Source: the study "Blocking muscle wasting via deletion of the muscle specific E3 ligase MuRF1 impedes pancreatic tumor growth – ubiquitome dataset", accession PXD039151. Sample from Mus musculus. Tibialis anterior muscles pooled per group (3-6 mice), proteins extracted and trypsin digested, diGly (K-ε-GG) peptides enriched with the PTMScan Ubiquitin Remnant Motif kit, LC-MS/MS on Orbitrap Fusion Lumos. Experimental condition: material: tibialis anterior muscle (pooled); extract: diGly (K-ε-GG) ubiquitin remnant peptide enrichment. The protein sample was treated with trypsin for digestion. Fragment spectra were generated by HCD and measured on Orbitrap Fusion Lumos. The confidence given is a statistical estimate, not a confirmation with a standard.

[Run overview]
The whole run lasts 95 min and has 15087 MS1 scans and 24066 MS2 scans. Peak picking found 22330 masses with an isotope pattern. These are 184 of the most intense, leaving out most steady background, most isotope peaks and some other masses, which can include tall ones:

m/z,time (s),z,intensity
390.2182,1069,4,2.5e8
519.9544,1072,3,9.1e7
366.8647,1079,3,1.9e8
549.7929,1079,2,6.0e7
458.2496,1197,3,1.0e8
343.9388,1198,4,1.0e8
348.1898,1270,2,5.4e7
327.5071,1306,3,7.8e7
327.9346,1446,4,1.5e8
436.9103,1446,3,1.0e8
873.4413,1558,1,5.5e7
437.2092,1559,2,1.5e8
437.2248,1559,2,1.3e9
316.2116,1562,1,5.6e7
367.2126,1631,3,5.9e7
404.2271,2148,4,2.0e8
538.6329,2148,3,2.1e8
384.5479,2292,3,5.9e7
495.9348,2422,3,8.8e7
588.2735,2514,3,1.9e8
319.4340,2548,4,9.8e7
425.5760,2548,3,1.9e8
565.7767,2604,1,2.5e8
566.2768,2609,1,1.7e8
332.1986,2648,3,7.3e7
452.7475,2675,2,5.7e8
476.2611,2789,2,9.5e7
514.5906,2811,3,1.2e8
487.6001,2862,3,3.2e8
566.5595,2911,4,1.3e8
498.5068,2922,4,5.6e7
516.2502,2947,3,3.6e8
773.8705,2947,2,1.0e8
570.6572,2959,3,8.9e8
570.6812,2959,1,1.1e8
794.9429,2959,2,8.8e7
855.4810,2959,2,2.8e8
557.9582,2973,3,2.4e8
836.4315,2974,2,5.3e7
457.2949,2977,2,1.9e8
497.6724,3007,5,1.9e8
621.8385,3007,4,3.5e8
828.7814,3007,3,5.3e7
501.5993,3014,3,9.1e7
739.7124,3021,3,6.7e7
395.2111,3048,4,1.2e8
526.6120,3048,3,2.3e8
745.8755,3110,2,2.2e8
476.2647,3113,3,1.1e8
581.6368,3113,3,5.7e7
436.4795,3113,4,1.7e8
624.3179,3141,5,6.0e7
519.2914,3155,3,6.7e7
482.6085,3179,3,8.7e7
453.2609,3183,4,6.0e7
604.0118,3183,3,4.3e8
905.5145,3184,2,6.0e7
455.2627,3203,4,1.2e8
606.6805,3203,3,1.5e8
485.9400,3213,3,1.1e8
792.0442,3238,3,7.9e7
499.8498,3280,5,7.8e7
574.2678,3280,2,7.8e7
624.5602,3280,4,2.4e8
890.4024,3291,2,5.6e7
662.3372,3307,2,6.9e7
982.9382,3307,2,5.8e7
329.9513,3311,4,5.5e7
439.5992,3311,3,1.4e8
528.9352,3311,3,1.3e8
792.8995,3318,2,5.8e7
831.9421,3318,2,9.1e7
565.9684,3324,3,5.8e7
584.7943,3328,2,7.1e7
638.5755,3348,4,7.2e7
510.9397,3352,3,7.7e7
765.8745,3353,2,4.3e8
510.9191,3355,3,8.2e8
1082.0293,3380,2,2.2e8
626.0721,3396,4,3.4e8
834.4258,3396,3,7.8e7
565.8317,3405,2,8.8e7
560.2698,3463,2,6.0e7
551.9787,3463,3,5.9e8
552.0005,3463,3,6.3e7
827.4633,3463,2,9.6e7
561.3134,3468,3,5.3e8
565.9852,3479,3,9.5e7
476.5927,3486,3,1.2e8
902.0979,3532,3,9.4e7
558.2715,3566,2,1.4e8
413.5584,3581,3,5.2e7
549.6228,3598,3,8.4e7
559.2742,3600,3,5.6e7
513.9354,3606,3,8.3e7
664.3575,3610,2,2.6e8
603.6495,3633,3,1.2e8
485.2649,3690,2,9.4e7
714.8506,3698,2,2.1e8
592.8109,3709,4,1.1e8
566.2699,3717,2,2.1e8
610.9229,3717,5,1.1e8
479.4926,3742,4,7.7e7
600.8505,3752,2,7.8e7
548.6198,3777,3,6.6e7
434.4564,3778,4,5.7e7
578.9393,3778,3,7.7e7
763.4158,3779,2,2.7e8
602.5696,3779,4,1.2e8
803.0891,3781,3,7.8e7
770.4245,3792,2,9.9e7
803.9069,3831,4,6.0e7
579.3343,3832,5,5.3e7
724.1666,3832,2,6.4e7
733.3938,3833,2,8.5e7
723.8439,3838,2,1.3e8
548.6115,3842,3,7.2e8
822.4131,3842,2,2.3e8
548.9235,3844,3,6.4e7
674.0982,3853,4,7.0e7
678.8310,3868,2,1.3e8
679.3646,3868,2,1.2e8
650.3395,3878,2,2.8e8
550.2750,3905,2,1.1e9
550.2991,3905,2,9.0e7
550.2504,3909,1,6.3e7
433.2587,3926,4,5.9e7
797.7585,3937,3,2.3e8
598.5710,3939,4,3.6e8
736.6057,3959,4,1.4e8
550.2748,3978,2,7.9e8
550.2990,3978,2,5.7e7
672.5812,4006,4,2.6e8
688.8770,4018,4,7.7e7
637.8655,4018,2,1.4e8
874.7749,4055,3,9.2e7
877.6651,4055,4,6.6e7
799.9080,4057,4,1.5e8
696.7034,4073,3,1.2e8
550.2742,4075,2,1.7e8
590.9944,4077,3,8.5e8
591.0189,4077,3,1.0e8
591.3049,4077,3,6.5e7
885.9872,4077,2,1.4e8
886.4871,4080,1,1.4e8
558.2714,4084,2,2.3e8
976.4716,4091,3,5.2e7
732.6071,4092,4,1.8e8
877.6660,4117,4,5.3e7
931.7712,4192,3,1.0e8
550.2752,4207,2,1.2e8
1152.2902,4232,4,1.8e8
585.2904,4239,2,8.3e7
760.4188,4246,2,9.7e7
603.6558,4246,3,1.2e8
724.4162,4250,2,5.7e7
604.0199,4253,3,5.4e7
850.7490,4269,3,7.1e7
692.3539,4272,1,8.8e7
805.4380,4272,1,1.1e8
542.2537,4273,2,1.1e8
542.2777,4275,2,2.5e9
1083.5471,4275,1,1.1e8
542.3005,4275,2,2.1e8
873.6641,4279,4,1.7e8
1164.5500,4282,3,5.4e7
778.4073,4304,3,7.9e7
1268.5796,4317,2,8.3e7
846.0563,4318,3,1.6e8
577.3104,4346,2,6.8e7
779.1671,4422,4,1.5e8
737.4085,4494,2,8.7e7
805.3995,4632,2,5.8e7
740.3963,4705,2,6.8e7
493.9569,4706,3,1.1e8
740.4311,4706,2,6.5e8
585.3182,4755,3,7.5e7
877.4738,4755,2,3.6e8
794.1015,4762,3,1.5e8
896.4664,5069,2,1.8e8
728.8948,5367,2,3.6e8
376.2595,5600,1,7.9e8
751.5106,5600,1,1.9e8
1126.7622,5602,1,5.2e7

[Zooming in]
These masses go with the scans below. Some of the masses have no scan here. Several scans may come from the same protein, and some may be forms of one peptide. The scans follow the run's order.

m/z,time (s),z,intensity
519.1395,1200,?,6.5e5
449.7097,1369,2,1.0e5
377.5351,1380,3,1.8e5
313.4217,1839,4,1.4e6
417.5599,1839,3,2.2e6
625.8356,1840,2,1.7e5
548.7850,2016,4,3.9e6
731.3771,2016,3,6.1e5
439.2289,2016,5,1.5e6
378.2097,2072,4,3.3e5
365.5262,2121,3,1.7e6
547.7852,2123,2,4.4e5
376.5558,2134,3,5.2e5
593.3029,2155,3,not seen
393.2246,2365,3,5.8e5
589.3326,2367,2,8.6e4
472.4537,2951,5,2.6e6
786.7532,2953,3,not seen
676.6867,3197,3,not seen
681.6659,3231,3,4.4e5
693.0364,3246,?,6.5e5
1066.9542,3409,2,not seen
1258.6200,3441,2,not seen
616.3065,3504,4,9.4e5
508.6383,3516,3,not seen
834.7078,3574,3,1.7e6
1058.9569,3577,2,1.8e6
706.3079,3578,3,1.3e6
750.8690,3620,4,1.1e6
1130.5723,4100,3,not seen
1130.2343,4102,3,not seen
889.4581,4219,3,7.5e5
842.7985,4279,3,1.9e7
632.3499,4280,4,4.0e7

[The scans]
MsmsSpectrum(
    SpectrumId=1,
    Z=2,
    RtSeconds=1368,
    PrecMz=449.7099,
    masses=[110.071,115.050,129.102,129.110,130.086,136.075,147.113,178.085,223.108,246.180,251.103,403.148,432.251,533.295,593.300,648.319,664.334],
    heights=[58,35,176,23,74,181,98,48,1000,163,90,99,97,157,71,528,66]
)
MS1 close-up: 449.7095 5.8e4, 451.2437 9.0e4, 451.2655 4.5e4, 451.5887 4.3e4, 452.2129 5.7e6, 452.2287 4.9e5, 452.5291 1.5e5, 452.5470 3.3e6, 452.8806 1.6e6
Peaks accounted for: 223.108 (a2) | 648.319 (y6) | 136.075 (Imm-Y) | 129.102 (y1-H2O) | 246.180 (y2) | 533.295 (y5) | 403.148 (DTGE internal) | 147.113 (y1) | 432.251 (y4) | 251.103 (b2) | 130.086 (y1-NH3)
Peptide matches:
1. SYDTGEVK (99%)
From: Titin (Ttn, A2ASS6)

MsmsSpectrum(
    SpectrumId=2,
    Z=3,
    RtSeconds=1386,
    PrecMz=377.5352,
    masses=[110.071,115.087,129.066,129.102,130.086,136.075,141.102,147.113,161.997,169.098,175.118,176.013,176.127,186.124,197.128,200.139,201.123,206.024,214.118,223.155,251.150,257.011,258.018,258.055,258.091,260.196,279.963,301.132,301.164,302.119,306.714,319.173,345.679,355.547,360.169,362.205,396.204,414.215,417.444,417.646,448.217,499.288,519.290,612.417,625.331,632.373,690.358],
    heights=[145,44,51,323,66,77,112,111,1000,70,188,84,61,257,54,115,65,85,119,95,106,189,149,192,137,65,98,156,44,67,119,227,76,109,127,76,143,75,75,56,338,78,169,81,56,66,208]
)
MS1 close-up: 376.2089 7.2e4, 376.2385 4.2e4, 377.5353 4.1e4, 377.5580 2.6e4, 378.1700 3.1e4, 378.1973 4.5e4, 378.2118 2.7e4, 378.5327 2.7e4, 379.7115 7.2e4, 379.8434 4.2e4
Peaks accounted for: 448.217 (y4) | 186.124 (a2) | 319.173 (y3) | 690.358 (y5) | 175.118 (y1) | 214.118 (b2) | 345.679 (y5 2+) | 301.164 (y3-H2O)
Peptide matches:
1. NVNIK[+114.0429]EGSR (99%)
From: Titin (Ttn, A2ASS6)

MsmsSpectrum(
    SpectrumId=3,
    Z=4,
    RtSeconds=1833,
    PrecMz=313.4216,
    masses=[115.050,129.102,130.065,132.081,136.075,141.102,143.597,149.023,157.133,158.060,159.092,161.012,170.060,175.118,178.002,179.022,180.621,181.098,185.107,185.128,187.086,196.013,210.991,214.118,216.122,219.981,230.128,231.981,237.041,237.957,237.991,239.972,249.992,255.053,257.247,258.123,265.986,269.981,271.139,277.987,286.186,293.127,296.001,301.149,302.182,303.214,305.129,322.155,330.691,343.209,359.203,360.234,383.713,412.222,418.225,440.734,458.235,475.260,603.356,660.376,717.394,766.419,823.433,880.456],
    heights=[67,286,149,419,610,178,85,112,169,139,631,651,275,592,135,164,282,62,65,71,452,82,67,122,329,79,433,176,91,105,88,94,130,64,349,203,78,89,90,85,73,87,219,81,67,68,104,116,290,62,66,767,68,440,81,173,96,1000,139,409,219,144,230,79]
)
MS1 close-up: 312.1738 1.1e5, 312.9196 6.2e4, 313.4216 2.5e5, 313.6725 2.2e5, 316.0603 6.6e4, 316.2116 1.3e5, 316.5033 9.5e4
Peaks accounted for: 475.260 (y4) | 360.234 (y3) | 159.092 (y4 3+) | 136.075 (Imm-Y) | 175.118 (y1) | 180.621 (y3 2+) | 717.394 (y5) | 440.734 (y6 2+) | 157.133 (a2) | 458.235 (y4-NH3) | 143.597 (y2-NH3 2+) | 301.149 (DGK internal) | 880.456 (y6) | 286.186 (y2-NH3) | 185.128 (b2) | 303.214 (y2) | 359.203 (y5 2+) | 343.209 (a3)
Peptide matches:
1. IAWYK[+114.0429]DGKR (99%)
From: Titin (Ttn, A2ASS6)

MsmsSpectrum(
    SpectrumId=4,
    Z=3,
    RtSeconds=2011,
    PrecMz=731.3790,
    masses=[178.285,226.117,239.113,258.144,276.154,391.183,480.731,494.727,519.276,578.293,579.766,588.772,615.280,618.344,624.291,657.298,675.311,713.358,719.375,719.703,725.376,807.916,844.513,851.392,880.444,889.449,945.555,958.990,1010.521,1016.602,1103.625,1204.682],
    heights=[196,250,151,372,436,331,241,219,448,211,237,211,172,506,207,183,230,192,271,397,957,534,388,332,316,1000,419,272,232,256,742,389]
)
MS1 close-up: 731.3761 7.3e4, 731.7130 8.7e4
Peaks accounted for: 889.449 (y16 2+) | 725.376 (precursor-H2O 3+) | 1103.625 (y10) | 807.916 (y15 2+) | 618.344 (y5) | 519.276 (y4) | 276.154 (y2) | 945.555 (y8) | 1204.682 (y11) | 844.513 (y7) | 258.144 (y2-H2O) | 851.392 (b8) | 391.183 (y3) | 880.444 (y16-H2O 2+) | 958.990 (b18 2+) | 1016.602 (y9) | 579.766 (b11-H2O 2+) | 1010.521 (y18 2+) | 494.727 (b9 2+) | 578.293 (b5) | 588.772 (b11 2+) | 624.291 (b12 2+) | 615.280 (b12-H2O 2+) | 239.113 (HT internal)
Peptide matches:
1. ATNKYGTDHTSATLIVKDEK (99%)
From: Titin (Ttn, A2ASS6)

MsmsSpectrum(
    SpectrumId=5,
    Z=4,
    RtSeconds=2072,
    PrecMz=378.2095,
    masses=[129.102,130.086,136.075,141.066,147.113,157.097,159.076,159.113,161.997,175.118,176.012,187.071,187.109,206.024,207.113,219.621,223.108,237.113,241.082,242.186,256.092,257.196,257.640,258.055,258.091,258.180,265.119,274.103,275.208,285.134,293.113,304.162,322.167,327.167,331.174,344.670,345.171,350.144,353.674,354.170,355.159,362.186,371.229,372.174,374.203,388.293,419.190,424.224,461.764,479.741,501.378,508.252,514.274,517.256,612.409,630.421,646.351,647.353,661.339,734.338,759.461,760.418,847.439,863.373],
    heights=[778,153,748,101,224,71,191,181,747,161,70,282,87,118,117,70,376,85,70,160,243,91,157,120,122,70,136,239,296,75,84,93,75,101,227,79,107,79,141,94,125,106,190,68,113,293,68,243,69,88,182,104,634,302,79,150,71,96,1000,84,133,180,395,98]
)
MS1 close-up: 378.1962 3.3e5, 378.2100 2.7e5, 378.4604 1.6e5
Peaks accounted for: 129.102 (b2 2+) | 136.075 (Imm-Y) | 275.208 (y2) | 388.293 (y3) | 147.113 (y1) | 371.229 (y6-H2O 2+) | 501.378 (y4) | 130.086 (y1-NH3) | 630.421 (y5) | 759.461 (y6) | 863.373 (b7-NH3) | 257.196 (b2) | 734.338 (b6-NH3) | 612.409 (y5-H2O) | 258.180 (y2-NH3) | 461.764 (y7 2+) | 372.174 (EEL internal)
Peptide matches:
1. KKDESYEELLKK (99%)
From: Titin (Ttn, A2ASS6)

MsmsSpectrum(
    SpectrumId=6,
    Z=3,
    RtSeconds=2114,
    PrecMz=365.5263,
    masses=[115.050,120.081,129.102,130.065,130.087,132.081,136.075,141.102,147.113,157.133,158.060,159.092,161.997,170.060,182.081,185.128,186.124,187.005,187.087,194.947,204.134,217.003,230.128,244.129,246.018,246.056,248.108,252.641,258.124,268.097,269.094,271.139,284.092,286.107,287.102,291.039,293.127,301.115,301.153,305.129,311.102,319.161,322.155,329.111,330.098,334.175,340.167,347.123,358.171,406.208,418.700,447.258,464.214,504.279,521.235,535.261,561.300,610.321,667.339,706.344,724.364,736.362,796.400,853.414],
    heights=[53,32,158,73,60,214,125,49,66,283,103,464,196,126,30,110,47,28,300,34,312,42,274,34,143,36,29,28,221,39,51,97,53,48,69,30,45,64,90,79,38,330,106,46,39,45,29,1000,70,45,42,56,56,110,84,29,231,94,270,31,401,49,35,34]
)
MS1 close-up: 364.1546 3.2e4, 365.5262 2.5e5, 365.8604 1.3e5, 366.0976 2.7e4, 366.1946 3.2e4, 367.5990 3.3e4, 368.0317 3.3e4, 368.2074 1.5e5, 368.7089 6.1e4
Against scan 3, the neutral mass is about 156.10 Da lighter. Recurring here: that scan's b2. Moved by the same mass: that scan's y2 to 147.113 (y1 here), y3 to 204.134 (y2 here), y4 to 319.161 (y3 here), y5 to 561.300 (y4 here), y6 to 724.364 (y5 here).
Peaks accounted for: 159.092 (Imm-W) | 724.364 (y5) | 319.161 (y3) | 204.134 (y2) | 157.133 (a2) | 561.300 (y4) | 129.102 (y1-H2O) | 136.075 (Imm-Y) | 185.128 (b2) | 301.153 (y3-H2O) | 521.235 (YK[+114.0429]D internal) | 147.113 (y1) | 130.087 (y1-NH3) | 186.124 (y2-H2O) | 706.344 (y5-H2O)
Peptide matches:
1. IAWYK[+114.0429]DGK (95%)
From: Titin (Ttn, A2ASS6)

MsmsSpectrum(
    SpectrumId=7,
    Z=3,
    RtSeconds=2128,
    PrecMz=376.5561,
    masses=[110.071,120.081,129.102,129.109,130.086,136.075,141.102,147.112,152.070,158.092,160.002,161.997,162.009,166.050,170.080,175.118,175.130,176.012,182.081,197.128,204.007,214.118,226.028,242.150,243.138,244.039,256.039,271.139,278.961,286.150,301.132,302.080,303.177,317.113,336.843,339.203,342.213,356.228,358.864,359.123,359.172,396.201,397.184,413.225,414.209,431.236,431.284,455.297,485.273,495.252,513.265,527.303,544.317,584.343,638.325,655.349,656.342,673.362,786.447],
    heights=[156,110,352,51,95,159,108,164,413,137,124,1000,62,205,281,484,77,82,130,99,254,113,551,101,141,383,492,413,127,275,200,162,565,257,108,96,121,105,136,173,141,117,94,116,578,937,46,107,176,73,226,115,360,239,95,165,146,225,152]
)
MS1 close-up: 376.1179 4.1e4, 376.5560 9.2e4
Peaks accounted for: 431.236 (y3) | 414.209 (y3-NH3) | 303.177 (y2) | 175.118 (y1) | 544.317 (y4) | 286.150 (y2-NH3) | 584.343 (b4) | 673.362 (y5) | 485.273 (K[+114.0429]LE internal) | 655.349 (y5-H2O) | 786.447 (y6) | 656.342 (y5-NH3) | 158.092 (y1-NH3) | 342.213 (b2) | 413.225 (y3-H2O) | 455.297 (b3)
Peptide matches:
1. VK[+114.0429]LEIQQR (99%)
From: Titin (Ttn, A2ASS6)

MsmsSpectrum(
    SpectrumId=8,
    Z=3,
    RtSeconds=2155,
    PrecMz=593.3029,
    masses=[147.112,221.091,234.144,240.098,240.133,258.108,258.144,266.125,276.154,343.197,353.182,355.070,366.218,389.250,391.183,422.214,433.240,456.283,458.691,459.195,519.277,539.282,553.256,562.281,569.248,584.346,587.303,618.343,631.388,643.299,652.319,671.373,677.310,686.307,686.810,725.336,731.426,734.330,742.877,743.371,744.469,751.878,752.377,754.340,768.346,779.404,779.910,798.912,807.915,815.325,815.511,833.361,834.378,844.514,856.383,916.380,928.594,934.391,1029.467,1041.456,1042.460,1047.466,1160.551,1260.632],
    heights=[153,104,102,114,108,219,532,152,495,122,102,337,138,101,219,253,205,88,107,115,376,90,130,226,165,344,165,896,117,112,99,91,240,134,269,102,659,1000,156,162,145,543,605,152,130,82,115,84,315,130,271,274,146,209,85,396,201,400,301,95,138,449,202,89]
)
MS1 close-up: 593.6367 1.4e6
Against scan 4, this peptide measures about 414.23 Da lighter. Shared peaks include that scan's y2, y3, y4, y5, y7 and y15 2+. Shifted by that mass, divided by the ion's charge: that scan's b18 2+ to 751.878 (b14 2+ here).
Peaks accounted for: 618.343 (y5) | 731.426 (y6) | 752.377 (b14 2+ 13C) | 751.878 (b14 2+) | 258.144 (y2-H2O) | 276.154 (y2) | 1047.466 (b10) | 934.391 (b9) | 916.380 (b9-H2O) | 519.277 (y4) | 807.915 (y15 2+) | 1029.467 (b10-H2O) | 391.183 (y3) | 844.514 (y7) | 1160.551 (b11) | 587.303 (precursor-H2O 3+) | 743.371 (b14-NH3 2+) | 742.877 (b14-H2O 2+) | 147.112 (y1) | 366.218 (y6 2+) | 815.325 (b8-H2O) | 343.197 (VKD internal) | 779.910 (y14 2+ 13C) | 459.195 (b9-H2O 2+ 13C) | 458.691 (b9-H2O 2+) | 221.091 (b2) | 671.373 (y12 2+) | 456.283 (IVKD internal) | 798.912 (y15-H2O 2+) | 779.404 (y14 2+)
Peptide matches:
1. YGTDHTSATLIVKDEK (99%)
From: Titin (Ttn, A2ASS6)
Probable second peptide in the scan: HQGVM[+15.9949]VGMGQKDSYVGDEAQSK/4 at m/z 592.52, with 234.144 (y2) | 266.125 (b2) | 422.214 (b4) | 433.240 (y4) | 562.281 (y5) | 569.248 (b5) | 677.310 (y6) | 725.336 (b7) | 734.330 (y7) | 856.383 (b8) | 1041.456 (b10)

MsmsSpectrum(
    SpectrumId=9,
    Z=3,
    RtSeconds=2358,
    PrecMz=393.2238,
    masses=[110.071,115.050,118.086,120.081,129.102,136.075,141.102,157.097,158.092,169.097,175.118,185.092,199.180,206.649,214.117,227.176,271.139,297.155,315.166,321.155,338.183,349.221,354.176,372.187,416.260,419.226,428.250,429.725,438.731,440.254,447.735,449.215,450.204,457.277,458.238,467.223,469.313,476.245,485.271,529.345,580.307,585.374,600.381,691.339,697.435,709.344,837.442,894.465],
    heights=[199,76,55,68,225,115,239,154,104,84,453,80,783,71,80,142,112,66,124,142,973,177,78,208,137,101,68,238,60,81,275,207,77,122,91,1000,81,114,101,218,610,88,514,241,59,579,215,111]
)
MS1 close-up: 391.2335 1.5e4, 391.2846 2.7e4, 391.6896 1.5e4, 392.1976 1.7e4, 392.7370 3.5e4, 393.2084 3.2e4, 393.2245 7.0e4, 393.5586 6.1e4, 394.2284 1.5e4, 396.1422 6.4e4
Peaks accounted for: 467.223 (y3) | 338.183 (y2) | 199.180 (a2) | 580.307 (y4) | 709.344 (y5) | 175.118 (y1) | 691.339 (y5-H2O) | 372.187 (K[+114.0429]E internal) | 449.215 (y3-H2O) | 227.176 (b2) | 321.155 (y2-NH3) | 136.075 (Imm-Y) | 476.245 (y6 2+) | 158.092 (y1-NH3) | 485.271 (IK[+114.0429]E internal) | 469.313 (b3) | 354.176 (K[+114.0429]E-H2O internal) | 450.204 (y3-NH3)
Peptide matches:
1. LIK[+114.0429]EIEYR (99%)
From: Titin (Ttn, A2ASS6)

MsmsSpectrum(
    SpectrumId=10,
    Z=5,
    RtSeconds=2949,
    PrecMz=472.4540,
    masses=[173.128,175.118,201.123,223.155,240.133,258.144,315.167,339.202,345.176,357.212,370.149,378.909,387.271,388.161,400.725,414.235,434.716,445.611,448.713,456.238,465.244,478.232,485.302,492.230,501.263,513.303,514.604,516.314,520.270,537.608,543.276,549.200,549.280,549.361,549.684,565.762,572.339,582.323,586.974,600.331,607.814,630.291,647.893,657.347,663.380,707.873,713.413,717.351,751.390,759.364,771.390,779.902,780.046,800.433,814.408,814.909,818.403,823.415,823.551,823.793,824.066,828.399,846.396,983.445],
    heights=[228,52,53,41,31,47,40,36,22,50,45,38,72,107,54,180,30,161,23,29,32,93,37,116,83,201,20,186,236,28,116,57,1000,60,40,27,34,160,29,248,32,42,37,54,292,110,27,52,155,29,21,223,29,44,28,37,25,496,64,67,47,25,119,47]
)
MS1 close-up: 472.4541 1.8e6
Peaks accounted for: 549.280 (y14 3+) | 823.415 (y14 2+) | 663.380 (y5) | 600.331 (b6) | 520.270 (b15 3+) | 173.128 (SI-CO internal) | 779.902 (b15 2+) | 513.303 (b5) | 516.314 (y4) | 414.235 (b4) | 582.323 (b6-H2O) | 751.390 (y12 2+) | 707.873 (y11 2+) | 501.263 (y12 3+) | 387.271 (y3) | 400.725 (b8 2+) | 657.347 (y10 2+) | 201.123 (SI internal) | 175.118 (y1) | 357.212 (b3) | 258.144 (b2) | 800.433 (y6) | 814.909 (y14-NH3 2+) | 339.202 (b3-H2O) | 572.339 (a6) | 607.814 (y9 2+) | 465.244 (y7 2+) | 240.133 (b2-H2O) | 586.974 (y15 3+) | 456.238 (y7-H2O 2+) | 814.408 (y14-H2O 2+) | 713.413 (b7) | 345.176 (SISG internal) | 771.390 (b15-NH3 2+)
Peptide matches:
1. KEVGVSISGSTVREEHFEVLR (99%)
From: Titin (Ttn, A2ASS6)

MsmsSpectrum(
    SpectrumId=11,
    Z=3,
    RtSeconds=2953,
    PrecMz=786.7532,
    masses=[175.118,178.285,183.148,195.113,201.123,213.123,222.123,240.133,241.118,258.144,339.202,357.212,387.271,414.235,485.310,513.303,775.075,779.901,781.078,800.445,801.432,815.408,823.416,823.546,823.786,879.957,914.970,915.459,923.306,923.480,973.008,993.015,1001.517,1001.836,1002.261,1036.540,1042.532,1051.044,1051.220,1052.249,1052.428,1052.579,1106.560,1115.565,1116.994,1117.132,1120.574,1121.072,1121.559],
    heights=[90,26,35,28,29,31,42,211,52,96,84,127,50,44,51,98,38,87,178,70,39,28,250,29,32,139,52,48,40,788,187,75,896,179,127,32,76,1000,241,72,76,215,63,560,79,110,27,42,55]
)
The same neutral mass as scan 10, in a different charge state and at about the same time. Recurring here: scan 10's b2, b3, b4, b5, b15 2+, y1, y3 and y14 2+.
Peaks accounted for: 1051.044 (y19 2+) | 1001.517 (y18 2+) | 923.480 (y16 2+) | 1115.565 (y20 2+) | 823.416 (y14 2+) | 240.133 (b2-H2O) | 973.008 (y17 2+) | 781.078 (precursor-NH3 3+) | 879.957 (y15 2+) | 357.212 (b3) | 513.303 (b5) | 258.144 (b2) | 175.118 (y1) | 779.901 (b15 2+) | 339.202 (b3-H2O) | 1042.532 (y19-NH3 2+) | 800.445 (b8) | 1106.560 (y20-H2O 2+) | 241.118 (b2-NH3) | 485.310 (a5) | 387.271 (y3) | 414.235 (b4) | 201.123 (SI internal)
Peptide matches:
1. KEVGVSISGSTVREEHFEVLR (99%)
From: Titin (Ttn, A2ASS6)

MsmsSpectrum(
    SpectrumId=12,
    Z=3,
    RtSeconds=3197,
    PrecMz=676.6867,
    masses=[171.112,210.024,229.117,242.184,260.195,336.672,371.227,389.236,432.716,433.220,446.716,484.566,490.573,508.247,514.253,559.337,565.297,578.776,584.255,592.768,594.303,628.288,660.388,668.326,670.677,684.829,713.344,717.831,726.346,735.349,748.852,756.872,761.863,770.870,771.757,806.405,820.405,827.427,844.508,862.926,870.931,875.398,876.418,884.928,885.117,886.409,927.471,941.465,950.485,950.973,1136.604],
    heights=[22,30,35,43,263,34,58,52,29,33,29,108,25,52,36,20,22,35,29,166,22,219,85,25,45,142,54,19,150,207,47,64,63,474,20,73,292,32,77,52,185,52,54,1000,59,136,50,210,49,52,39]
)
Peaks accounted for: 884.928 (b15 2+) | 770.870 (b13 2+) | 820.405 (b14 2+) | 260.195 (y2) | 628.288 (b10 2+) | 941.465 (b16 2+) | 735.349 (b12 2+) | 592.768 (b9 2+) | 726.346 (b12-H2O 2+) | 684.829 (b11 2+) | 660.388 (y6) | 844.508 (y8) | 761.863 (b13-H2O 2+) | 371.227 (y3-H2O) | 876.418 (b15-NH3 2+) | 389.236 (y3) | 875.398 (b7-NH3) | 927.471 (y16-H2O 2+) | 670.677 (precursor-H2O 3+) | 242.184 (y2-H2O) | 1136.604 (y10) | 229.117 (VE internal) | 336.672 (b5 2+) | 446.716 (b7 2+) | 584.255 (b9-NH3 2+) | 171.112 (AV internal) | 559.337 (y5)
Peptide matches:
1. RRTEEGYYEAITAVELK (99%)
From: Titin (Ttn, A2ASS6)

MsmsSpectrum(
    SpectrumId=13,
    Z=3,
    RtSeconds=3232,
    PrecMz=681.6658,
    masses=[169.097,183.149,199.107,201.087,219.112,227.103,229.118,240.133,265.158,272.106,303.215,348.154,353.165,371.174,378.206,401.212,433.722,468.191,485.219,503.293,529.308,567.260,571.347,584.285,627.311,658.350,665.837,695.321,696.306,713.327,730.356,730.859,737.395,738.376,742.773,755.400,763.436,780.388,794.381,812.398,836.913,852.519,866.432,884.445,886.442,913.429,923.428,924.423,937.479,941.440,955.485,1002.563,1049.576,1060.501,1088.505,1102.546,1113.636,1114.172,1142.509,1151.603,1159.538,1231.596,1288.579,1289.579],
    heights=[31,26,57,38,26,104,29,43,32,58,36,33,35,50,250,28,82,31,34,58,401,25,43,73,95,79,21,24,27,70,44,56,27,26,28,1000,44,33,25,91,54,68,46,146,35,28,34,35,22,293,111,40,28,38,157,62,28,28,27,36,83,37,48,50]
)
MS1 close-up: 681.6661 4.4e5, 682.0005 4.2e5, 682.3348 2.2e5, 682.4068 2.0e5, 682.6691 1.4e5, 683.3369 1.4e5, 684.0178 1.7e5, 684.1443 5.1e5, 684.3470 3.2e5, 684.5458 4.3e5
Peaks accounted for: 755.400 (y6) | 529.308 (y4) | 941.440 (b8) | 378.206 (y6 2+) | 1088.505 (b9) | 884.445 (y7) | 955.485 (y8) | 227.103 (EP internal) | 812.398 (b7) | 1159.538 (b10) | 433.722 (y7-H2O 2+) | 658.350 (y5) | 584.285 (b5) | 713.327 (b6) | 1102.546 (y9) | 272.106 (b2) | 199.107 (EP-CO internal) | 730.859 (y12 2+ 13C) | 836.913 (y14 2+) | 371.174 (b3) | 1289.579 (b11 13C) | 1288.579 (b11) | 866.432 (y7-H2O) | 730.356 (y12 2+) | 201.087 (AE internal) | 1231.596 (y10) | 303.215 (y2) | 353.165 (b3-H2O) | 924.423 (b8-NH3) | 886.442 (y15 2+) | 923.428 (b8-H2O) | 485.219 (b4) | 348.154 (EFA internal) | 265.158 (y4 2+) | 468.191 (b4-NH3) | 229.118 (VE internal) | 737.395 (y6-H2O) | 1142.509 (b10-NH3) | 696.306 (b6-NH3) | 219.112 (FA internal) | 738.376 (y6-NH3) | 567.260 (b5-NH3) | 794.381 (b7-H2O) | 695.321 (b6-H2O) | 937.479 (y8-H2O) | 665.837 (y11 2+)
Peptide matches:
1. C[+39.9949]KVNVEVEFAEPEPERK (75%)
From: Titin (Ttn, A2ASS6), if the peptide is right

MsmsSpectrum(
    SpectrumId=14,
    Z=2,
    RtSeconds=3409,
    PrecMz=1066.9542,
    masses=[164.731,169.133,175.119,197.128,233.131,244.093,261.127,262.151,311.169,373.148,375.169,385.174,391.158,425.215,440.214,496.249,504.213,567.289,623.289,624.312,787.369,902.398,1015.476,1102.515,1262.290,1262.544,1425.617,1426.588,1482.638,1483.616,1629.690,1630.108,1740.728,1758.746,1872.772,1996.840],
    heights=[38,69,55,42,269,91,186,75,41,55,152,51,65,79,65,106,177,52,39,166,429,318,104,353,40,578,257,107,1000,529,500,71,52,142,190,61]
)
Peaks accounted for: 1482.638 (y13) | 1262.544 (y11) | 1629.690 (y14) | 787.369 (y7) | 1102.515 (y10) | 902.398 (y8) | 233.131 (a2) | 1425.617 (y12) | 1872.772 (y16) | 261.127 (b2) | 504.213 (b4) | 624.312 (y6) | 375.169 (b3) | 1758.746 (y15) | 496.249 (y4) | 1015.476 (y9) | 244.093 (NE internal) | 425.215 (y3) | 262.151 (y2) | 440.214 (b4-CH4SO) | 391.158 (NEF internal) | 175.119 (y1) | 373.148 (NEF-H2O internal) | 567.289 (y5) | 1740.728 (y15-H2O) | 197.128 (b2-CH4SO) | 311.169 (b3-CH4SO)
Peptide matches:
1. M[+15.9949]INEFGYC[+57.0215]SLDYGAAYSR (99%)
From: Titin (Ttn, A2ASS6)

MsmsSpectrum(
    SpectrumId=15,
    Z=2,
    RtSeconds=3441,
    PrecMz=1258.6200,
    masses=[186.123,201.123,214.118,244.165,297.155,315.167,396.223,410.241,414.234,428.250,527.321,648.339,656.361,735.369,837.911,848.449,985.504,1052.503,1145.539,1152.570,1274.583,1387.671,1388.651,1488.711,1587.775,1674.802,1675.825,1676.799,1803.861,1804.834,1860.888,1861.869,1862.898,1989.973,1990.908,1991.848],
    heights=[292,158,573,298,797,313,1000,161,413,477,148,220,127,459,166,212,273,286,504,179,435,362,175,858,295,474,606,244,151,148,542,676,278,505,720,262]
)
Peaks accounted for: 396.223 (b4-H2O) | 1488.711 (y13) | 297.155 (b3-H2O) | 214.118 (b2) | 1860.888 (y17) | 1145.539 (y10) | 428.250 (y4) | 1674.802 (y15) | 735.369 (y7) | 1274.583 (y11) | 414.234 (b4) | 1387.671 (y12) | 315.167 (b3) | 244.165 (y2) | 1587.775 (y14) | 186.123 (a2) | 985.504 (y9) | 648.339 (y6) | 848.449 (y8) | 837.911 (y15 2+) | 410.241 (y4-H2O) | 201.123 (VT internal) | 1803.861 (y16) | 527.321 (b5) | 656.361 (b6)
Peptide matches:
1. NVTVIEGESVTLEC[+57.0215]HISGYPSPK (99%)
From: Titin (Ttn, A2ASS6)

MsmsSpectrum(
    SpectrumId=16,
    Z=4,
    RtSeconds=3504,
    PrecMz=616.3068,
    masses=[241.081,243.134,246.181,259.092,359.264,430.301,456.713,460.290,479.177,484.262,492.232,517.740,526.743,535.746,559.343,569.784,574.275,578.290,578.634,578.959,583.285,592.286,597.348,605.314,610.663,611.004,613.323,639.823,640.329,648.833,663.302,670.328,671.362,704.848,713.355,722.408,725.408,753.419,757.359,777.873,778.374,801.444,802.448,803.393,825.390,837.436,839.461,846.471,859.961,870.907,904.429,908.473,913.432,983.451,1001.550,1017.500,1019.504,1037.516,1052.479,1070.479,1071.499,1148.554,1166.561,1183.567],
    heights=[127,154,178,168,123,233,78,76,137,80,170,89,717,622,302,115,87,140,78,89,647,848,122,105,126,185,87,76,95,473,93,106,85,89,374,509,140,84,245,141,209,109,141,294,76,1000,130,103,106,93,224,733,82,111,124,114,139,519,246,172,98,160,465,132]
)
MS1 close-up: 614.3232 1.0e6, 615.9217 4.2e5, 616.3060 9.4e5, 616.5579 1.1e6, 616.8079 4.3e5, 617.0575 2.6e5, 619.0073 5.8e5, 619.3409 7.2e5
Peaks accounted for: 837.436 (y7) | 592.286 (b12 2+) | 908.473 (y8) | 526.743 (b11-H2O 2+) | 583.285 (b12-H2O 2+) | 535.746 (b11 2+) | 1037.516 (y9) | 722.408 (y6) | 648.833 (b13 2+) | 1166.561 (y10) | 713.355 (b14 2+) | 559.343 (y5) | 1052.479 (b20 2+) | 430.301 (y4) | 778.374 (b15 2+ 13C) | 246.181 (y2) | 1070.479 (b11) | 492.232 (b10 2+) | 259.092 (EE internal) | 1148.554 (y10-H2O) | 243.134 (LE internal) | 777.873 (b15 2+) | 1019.504 (y9-H2O) | 479.177 (EADY internal) | 1183.567 (b12) | 241.081 (EE-H2O internal) | 359.264 (y3) | 983.451 (b10) | 640.329 (y11 2+) | 870.907 (b17 2+) | 704.848 (b14-NH3 2+) | 456.713 (b9 2+) | 825.390 (b8) | 639.823 (b13-H2O 2+)
Peptide matches:
1. NKHGETSASASLLEEADYEALVK (99%)
From: Titin (Ttn, A2ASS6)

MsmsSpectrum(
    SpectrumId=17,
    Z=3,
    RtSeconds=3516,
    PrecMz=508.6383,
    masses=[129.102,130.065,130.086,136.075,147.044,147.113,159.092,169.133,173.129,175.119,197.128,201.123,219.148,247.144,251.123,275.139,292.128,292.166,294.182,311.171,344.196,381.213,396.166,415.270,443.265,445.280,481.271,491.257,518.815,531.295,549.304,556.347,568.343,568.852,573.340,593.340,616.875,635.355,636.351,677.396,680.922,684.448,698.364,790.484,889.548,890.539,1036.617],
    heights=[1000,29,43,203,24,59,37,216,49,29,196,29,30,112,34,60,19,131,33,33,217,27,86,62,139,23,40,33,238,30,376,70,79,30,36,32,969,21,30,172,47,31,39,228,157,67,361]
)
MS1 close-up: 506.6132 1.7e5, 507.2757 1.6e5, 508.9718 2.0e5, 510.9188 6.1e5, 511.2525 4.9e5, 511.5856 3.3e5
Peaks accounted for: 129.102 (y1-H2O) | 616.875 (y11 2+) | 549.304 (y5) | 1036.617 (y9) | 518.815 (y9 2+) | 790.484 (y7) | 344.196 (PVF internal) | 169.133 (PV-CO internal) | 136.075 (Imm-Y) | 197.128 (PV internal) | 677.396 (y6) | 889.548 (y8) | 443.265 (PVFV internal) | 292.166 (b2) | 247.144 (VF internal) | 568.343 (y10 2+) | 556.347 (PVFVL internal) | 275.139 (b2-NH3) | 147.113 (y1) | 680.922 (y12 2+) | 130.086 (y1-NH3) | 294.182 (y2) | 684.448 (PVFVLK internal) | 531.295 (y5-H2O) | 219.148 (VF-CO internal) | 381.213 (y3) | 445.280 (y8 2+) | 635.355 (b5)
Peptide matches:
1. YKPVFVLKPASFK (99%)
From: Titin (Ttn, A2ASS6)

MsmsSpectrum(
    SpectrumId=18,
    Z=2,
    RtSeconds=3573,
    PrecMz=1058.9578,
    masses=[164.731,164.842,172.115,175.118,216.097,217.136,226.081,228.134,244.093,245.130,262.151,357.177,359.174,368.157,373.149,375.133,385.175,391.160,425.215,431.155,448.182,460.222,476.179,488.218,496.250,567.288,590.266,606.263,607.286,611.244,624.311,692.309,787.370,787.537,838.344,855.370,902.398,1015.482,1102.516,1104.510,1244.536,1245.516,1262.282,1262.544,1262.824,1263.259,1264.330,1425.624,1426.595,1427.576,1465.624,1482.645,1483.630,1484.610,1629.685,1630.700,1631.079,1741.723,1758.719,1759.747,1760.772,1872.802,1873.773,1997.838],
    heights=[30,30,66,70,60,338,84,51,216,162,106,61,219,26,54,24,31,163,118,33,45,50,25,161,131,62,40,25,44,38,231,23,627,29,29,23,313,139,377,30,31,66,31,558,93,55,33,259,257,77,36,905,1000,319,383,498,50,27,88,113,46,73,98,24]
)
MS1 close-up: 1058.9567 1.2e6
Compared with scan 14, the neutral mass is about 15.99 Da lighter. Shared peaks include that scan's y9, y10, y11, y12, y13, y14, y15 and y16. Shifted by that mass: scan 14's b2 to 245.130, b3 to 359.174, b4 to 488.218.
Peaks accounted for: 1482.645 (y13) | 787.370 (y7) | 1262.544 (y11) | 1630.700 (y14 13C) | 1629.685 (y14) | 1102.516 (y10) | 217.136 (a2) | 902.398 (y8) | 1425.624 (y12) | 624.311 (y6) | 359.174 (b3) | 244.093 (NE internal) | 391.160 (NEF internal) | 245.130 (b2) | 488.218 (b4) | 1015.482 (y9) | 496.250 (y4) | 425.215 (y3) | 262.151 (y2) | 1758.719 (y15) | 226.081 (NE-H2O internal) | 1872.802 (y16) | 175.118 (y1) | 1245.516 (y11-NH3) | 567.288 (y5) | 357.177 (INE internal) | 216.097 (NE-CO internal) | 373.149 (NEF-H2O internal) | 228.134 (IN internal) | 460.222 (a4) | 448.182 (NEFG internal) | 607.286 (y6-NH3) | 1465.624 (y13-NH3) | 1244.536 (y11-H2O) | 838.344 (b7-NH3) | 1741.723 (y15-NH3) | 476.179 (C[+57.0215]SLD internal) | 692.309 (b6) | 855.370 (b7)
Peptide matches:
1. MINEFGYC[+57.0215]SLDYGAAYSR (99%)
From: Titin (Ttn, A2ASS6)

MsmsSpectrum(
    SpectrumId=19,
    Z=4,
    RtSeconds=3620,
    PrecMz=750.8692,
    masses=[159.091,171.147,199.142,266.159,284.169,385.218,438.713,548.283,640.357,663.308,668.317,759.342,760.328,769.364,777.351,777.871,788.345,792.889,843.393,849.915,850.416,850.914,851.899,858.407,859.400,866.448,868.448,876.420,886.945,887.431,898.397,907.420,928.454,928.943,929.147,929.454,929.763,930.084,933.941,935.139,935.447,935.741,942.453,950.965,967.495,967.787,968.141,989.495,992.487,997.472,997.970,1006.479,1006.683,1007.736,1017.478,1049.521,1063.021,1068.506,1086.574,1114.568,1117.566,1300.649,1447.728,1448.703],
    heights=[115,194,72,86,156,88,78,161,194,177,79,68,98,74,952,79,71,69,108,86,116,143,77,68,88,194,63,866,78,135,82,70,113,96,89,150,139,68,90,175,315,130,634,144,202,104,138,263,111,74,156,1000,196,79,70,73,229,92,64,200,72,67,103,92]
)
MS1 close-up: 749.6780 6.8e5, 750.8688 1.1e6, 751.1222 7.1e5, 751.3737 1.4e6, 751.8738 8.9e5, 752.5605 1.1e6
Peaks accounted for: 1006.479 (b17 2+) | 777.351 (y6) | 876.420 (y7) | 942.453 (b16 2+) | 935.447 (y15-NH3 2+) | 989.495 (y8) | 1063.021 (b18 2+) | 967.495 (b9) | 1114.568 (b10) | 171.147 (a2) | 866.448 (b8) | 640.357 (b6) | 663.308 (y5) | 548.283 (y4) | 997.970 (b17-NH3 2+) | 284.169 (y2) | 850.914 (y14 2+) | 850.416 (b14 2+ 13C) | 159.091 (Imm-W) | 967.787 (y24 3+) | 1447.728 (b12) | 760.328 (y6-NH3) | 933.941 (b16-NH3 2+) | 859.400 (y7-NH3) | 385.218 (y3) | 266.159 (y2-H2O) | 849.915 (b14 2+) | 438.713 (y7 2+) | 997.472 (b17-H2O 2+) | 199.142 (b2) | 1117.566 (y9) | 1017.478 (y16 2+) | 792.889 (b13 2+) | 759.342 (y6-H2O) | 858.407 (y7-H2O) | 1300.649 (b11) | 1086.574 (a10)
Peptide matches:
1. VVGRPMPETFWFHNGQQIVNDYTHK (99%)
From: Titin (Ttn, A2ASS6)

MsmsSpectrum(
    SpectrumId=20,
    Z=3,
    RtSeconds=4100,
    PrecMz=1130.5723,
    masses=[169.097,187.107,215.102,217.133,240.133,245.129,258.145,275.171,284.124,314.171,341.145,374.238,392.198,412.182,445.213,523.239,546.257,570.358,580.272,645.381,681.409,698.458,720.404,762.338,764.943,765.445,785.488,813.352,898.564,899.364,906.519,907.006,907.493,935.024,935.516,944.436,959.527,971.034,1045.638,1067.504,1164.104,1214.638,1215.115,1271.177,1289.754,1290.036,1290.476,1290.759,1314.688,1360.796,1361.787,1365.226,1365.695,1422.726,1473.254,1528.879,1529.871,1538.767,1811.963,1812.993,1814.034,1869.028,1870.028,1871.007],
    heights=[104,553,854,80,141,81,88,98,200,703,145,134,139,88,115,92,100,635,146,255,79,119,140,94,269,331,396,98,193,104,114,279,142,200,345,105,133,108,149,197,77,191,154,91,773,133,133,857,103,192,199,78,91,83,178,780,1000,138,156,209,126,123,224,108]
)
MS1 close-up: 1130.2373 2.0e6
Peaks accounted for: no ion series assigned
Peptide matches: no reliable match

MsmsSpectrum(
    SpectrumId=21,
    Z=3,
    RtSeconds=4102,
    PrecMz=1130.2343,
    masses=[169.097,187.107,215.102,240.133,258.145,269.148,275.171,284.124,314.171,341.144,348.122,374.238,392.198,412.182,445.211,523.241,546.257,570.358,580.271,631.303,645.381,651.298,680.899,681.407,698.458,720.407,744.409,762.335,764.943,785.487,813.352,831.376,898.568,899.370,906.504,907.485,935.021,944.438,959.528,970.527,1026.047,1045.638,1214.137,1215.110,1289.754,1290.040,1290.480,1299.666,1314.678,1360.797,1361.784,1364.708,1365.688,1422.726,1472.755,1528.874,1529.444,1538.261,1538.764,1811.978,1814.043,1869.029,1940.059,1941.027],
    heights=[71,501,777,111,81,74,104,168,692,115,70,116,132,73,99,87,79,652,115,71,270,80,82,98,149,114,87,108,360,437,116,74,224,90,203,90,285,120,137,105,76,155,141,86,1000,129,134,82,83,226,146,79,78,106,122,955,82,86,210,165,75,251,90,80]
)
Peaks accounted for: 1289.754 (y11) | 1528.874 (y14) | 215.102 (b2) | 314.171 (b3) | 570.358 (y5) | 187.107 (a2) | 785.487 (y7) | 764.943 (y14 2+) | 935.021 (y18 2+) | 645.381 (y11 2+) | 1869.029 (y18) | 1360.797 (y12) | 898.568 (y8) | 1538.764 (y29 2+ 13C) | 906.504 (y17 2+) | 284.124 (PGE internal) | 1811.978 (y17) | 1045.638 (y9) | 698.458 (y6) | 1214.137 (y23 2+) | 392.198 (PFF internal) | 1472.755 (y28 2+) | 944.438 (b9-H2O) | 374.238 (y3) | 341.144 (GPGE internal) | 720.407 (PFFISK internal) | 240.133 (PAA internal) | 762.335 (b7) | 970.527 (y19 2+) | 275.171 (y2) | 445.211 (b4) | 681.407 (y12 2+ 13C) | 1940.059 (y19) | 1538.261 (y29 2+) | 680.899 (y12 2+) | 258.145 (y2-NH3) | 1364.708 (y26 2+) | 546.257 (b5) | 1026.047 (y20-NH3 2+) | 169.097 (PA internal) | 348.122 (MTD internal)
Peptide matches:
1. DVVMTDTSITEEQAGPGEPAAPFFISKPVVQK (99%)
From: Titin (Ttn, A2ASS6)

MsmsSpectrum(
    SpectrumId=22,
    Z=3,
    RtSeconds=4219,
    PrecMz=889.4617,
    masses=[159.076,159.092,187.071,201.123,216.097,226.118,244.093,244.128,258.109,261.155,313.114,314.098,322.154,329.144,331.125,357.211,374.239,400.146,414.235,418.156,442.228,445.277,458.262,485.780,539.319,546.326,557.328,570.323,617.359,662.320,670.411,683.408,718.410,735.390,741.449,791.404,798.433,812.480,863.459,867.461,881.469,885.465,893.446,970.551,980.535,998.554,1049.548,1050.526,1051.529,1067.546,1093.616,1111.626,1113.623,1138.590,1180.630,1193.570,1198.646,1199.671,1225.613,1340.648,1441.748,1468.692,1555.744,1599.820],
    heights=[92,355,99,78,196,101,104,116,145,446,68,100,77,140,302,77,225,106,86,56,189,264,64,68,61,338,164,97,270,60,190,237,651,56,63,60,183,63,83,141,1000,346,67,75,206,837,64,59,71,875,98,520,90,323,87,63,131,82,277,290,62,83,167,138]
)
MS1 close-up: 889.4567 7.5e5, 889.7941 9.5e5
Peaks accounted for: 881.469 (y8) | 1067.546 (y9) | 998.554 (b10) | 718.410 (y7) | 1111.626 (b11) | 261.155 (y2) | 159.092 (Imm-W) | 885.465 (b9) | 546.326 (y5) | 1138.590 (y10) | 331.125 (SQD internal) | 1340.648 (y12) | 1225.613 (y11) | 617.359 (y6) | 445.277 (y4) | 683.408 (b7) | 374.239 (y3) | 980.535 (b10-H2O) | 216.097 (SQ internal) | 442.228 (b5) | 798.433 (b8) | 1555.744 (y14) | 258.109 (b3) | 867.461 (b9-H2O) | 329.144 (b4) | 1599.820 (b16) | 1198.646 (b12) | 244.128 (y2-NH3) | 244.093 (QD internal) | 187.071 (b2) | 1093.616 (b11-H2O) | 570.323 (b6) | 159.076 (a2) | 414.235 (a5) | 863.459 (y8-H2O) | 1468.692 (y13) | 201.123 (SI internal) | 357.211 (y3-NH3) | 970.551 (a10) | 1051.529 (y9-NH3 13C) | 313.114 (SQD-H2O internal) | 893.446 (b17 2+) | 1049.548 (y9-H2O) | 1441.748 (b14) | 791.404 (b16-H2O 2+) | 662.320 (y12-NH3 2+) | 1050.526 (y9-NH3) | 418.156 (SQDS internal)
Peptide matches:
1. GEAALKIDSIISQDSAWYTATAINK (99%)
From: Titin (Ttn, A2ASS6)

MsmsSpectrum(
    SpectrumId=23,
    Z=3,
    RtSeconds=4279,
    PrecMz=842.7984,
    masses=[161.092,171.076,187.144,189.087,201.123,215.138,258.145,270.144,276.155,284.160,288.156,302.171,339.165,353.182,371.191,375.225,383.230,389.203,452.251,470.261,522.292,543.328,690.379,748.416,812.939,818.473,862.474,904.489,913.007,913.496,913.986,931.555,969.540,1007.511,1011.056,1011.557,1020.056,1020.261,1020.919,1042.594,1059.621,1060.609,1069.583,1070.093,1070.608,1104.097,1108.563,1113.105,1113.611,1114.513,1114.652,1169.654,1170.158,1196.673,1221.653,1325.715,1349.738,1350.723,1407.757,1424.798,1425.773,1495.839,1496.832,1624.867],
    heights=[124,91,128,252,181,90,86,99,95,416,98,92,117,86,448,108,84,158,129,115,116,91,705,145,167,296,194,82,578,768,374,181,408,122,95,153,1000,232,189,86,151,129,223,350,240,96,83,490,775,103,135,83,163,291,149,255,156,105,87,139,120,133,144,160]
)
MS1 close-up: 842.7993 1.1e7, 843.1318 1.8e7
Peaks accounted for: 1020.056 (y18 2+) | 1113.611 (y20 2+ 13C) | 690.379 (y6) | 913.007 (y16 2+) | 1113.105 (y20 2+) | 371.191 (b4-H2O) | 284.160 (b3-H2O) | 969.540 (y17 2+) | 1070.093 (y19 2+ 13C) | 818.473 (y7) | 1196.673 (y10) | 1325.715 (y11) | 189.087 (b2) | 1069.583 (y19 2+) | 862.474 (y15 2+) | 931.555 (y8) | 201.123 (IS internal) | 812.939 (y14 2+) | 1170.158 (y21 2+ 13C) | 1624.867 (y14) | 389.203 (b4) | 1011.557 (y18-NH3 2+) | 1059.621 (y9) | 748.416 (y13 2+) | 1496.832 (y13 13C) | 1424.798 (y12) | 1495.839 (y13) | 1060.609 (y19-H2O 2+) | 187.144 (TI-CO internal) | 161.092 (a2) | 522.292 (y4) | 470.261 (b5-H2O) | 375.225 (y3) | 270.144 (SVT-H2O internal) | 288.156 (SVT internal) | 1104.097 (y20-H2O 2+) | 1011.056 (y18-H2O 2+) | 276.155 (y2) | 302.171 (b3) | 171.076 (b2-H2O) | 215.138 (TI internal) | 1407.757 (y12-NH3) | 258.145 (y2-H2O) | 1042.594 (y9-NH3) | 1169.654 (y21 2+) | 904.489 (y16-NH3 2+)
Peptide matches:
1. STISVTLTVEAVEHQIKPAFVEK (99%)
From: Titin (Ttn, A2ASS6)

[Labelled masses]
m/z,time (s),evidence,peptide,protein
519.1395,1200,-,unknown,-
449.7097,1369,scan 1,SYDTGEVK,Ttn
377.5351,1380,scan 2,NVNIK[+114.0429]EGSR,Ttn
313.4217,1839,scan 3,IAWYK[+114.0429]DGKR,Ttn
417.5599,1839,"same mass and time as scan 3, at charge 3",IAWYK[+114.0429]DGKR,Ttn
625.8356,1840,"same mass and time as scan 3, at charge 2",IAWYK[+114.0429]DGKR,Ttn
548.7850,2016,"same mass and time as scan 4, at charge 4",ATNKYGTDHTSATLIVKDEK,Ttn
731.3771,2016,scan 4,ATNKYGTDHTSATLIVKDEK,Ttn
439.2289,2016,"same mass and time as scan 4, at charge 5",ATNKYGTDHTSATLIVKDEK,Ttn
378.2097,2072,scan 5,KKDESYEELLKK,Ttn
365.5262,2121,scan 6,IAWYK[+114.0429]DGK,Ttn
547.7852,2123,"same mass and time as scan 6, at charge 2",IAWYK[+114.0429]DGK,Ttn
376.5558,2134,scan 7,VK[+114.0429]LEIQQR,Ttn
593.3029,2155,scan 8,YGTDHTSATLIVKDEK,Ttn
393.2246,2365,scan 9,LIK[+114.0429]EIEYR,Ttn
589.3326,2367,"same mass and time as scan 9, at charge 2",LIK[+114.0429]EIEYR,Ttn
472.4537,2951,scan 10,KEVGVSISGSTVREEHFEVLR,Ttn
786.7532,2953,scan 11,KEVGVSISGSTVREEHFEVLR,Ttn
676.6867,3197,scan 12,RRTEEGYYEAITAVELK,Ttn
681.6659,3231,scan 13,C[+39.9949]KVNVEVEFAEPEPERK (uncertain),"Ttn, if the peptide is right"
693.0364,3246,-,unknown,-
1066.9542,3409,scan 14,M[+15.9949]INEFGYC[+57.0215]SLDYGAAYSR,Ttn
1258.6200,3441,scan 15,NVTVIEGESVTLEC[+57.0215]HISGYPSPK,Ttn
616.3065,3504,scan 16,NKHGETSASASLLEEADYEALVK,Ttn
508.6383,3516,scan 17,YKPVFVLKPASFK,Ttn
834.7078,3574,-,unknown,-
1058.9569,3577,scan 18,MINEFGYC[+57.0215]SLDYGAAYSR,Ttn
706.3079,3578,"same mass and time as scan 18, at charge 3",MINEFGYC[+57.0215]SLDYGAAYSR,Ttn
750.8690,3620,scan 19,VVGRPMPETFWFHNGQQIVNDYTHK,Ttn
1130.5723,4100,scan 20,unknown,-
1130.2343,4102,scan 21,DVVMTDTSITEEQAGPGEPAAPFFISKPVVQK,Ttn
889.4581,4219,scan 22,GEAALKIDSIISQDSAWYTATAINK,Ttn
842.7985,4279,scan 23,STISVTLTVEAVEHQIKPAFVEK,Ttn
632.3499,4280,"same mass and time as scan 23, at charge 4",STISVTLTVEAVEHQIKPAFVEK,Ttn

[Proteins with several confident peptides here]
- Scans 1, 2, 3, 4, 5, 6, 7, 8, 9, 10, 11, 12, 14, 15, 16, 17, 18, 19, 21, 22 and 23: 19 peptides of Titin (Ttn, A2ASS6). These scans cover residues 903-923, 954-976, 1063-1094, 1162-1184, 1256-1263, 1324-1332, 1461-1473, 1486-1510, 1545-1567, 1570-1578, 1617-1641, 1759-1776, 1785-1804, 1910-1917, 1931-1938, 2009-2025 and 2028-2039 of its 35213 residues. Scan 13 may belong here too.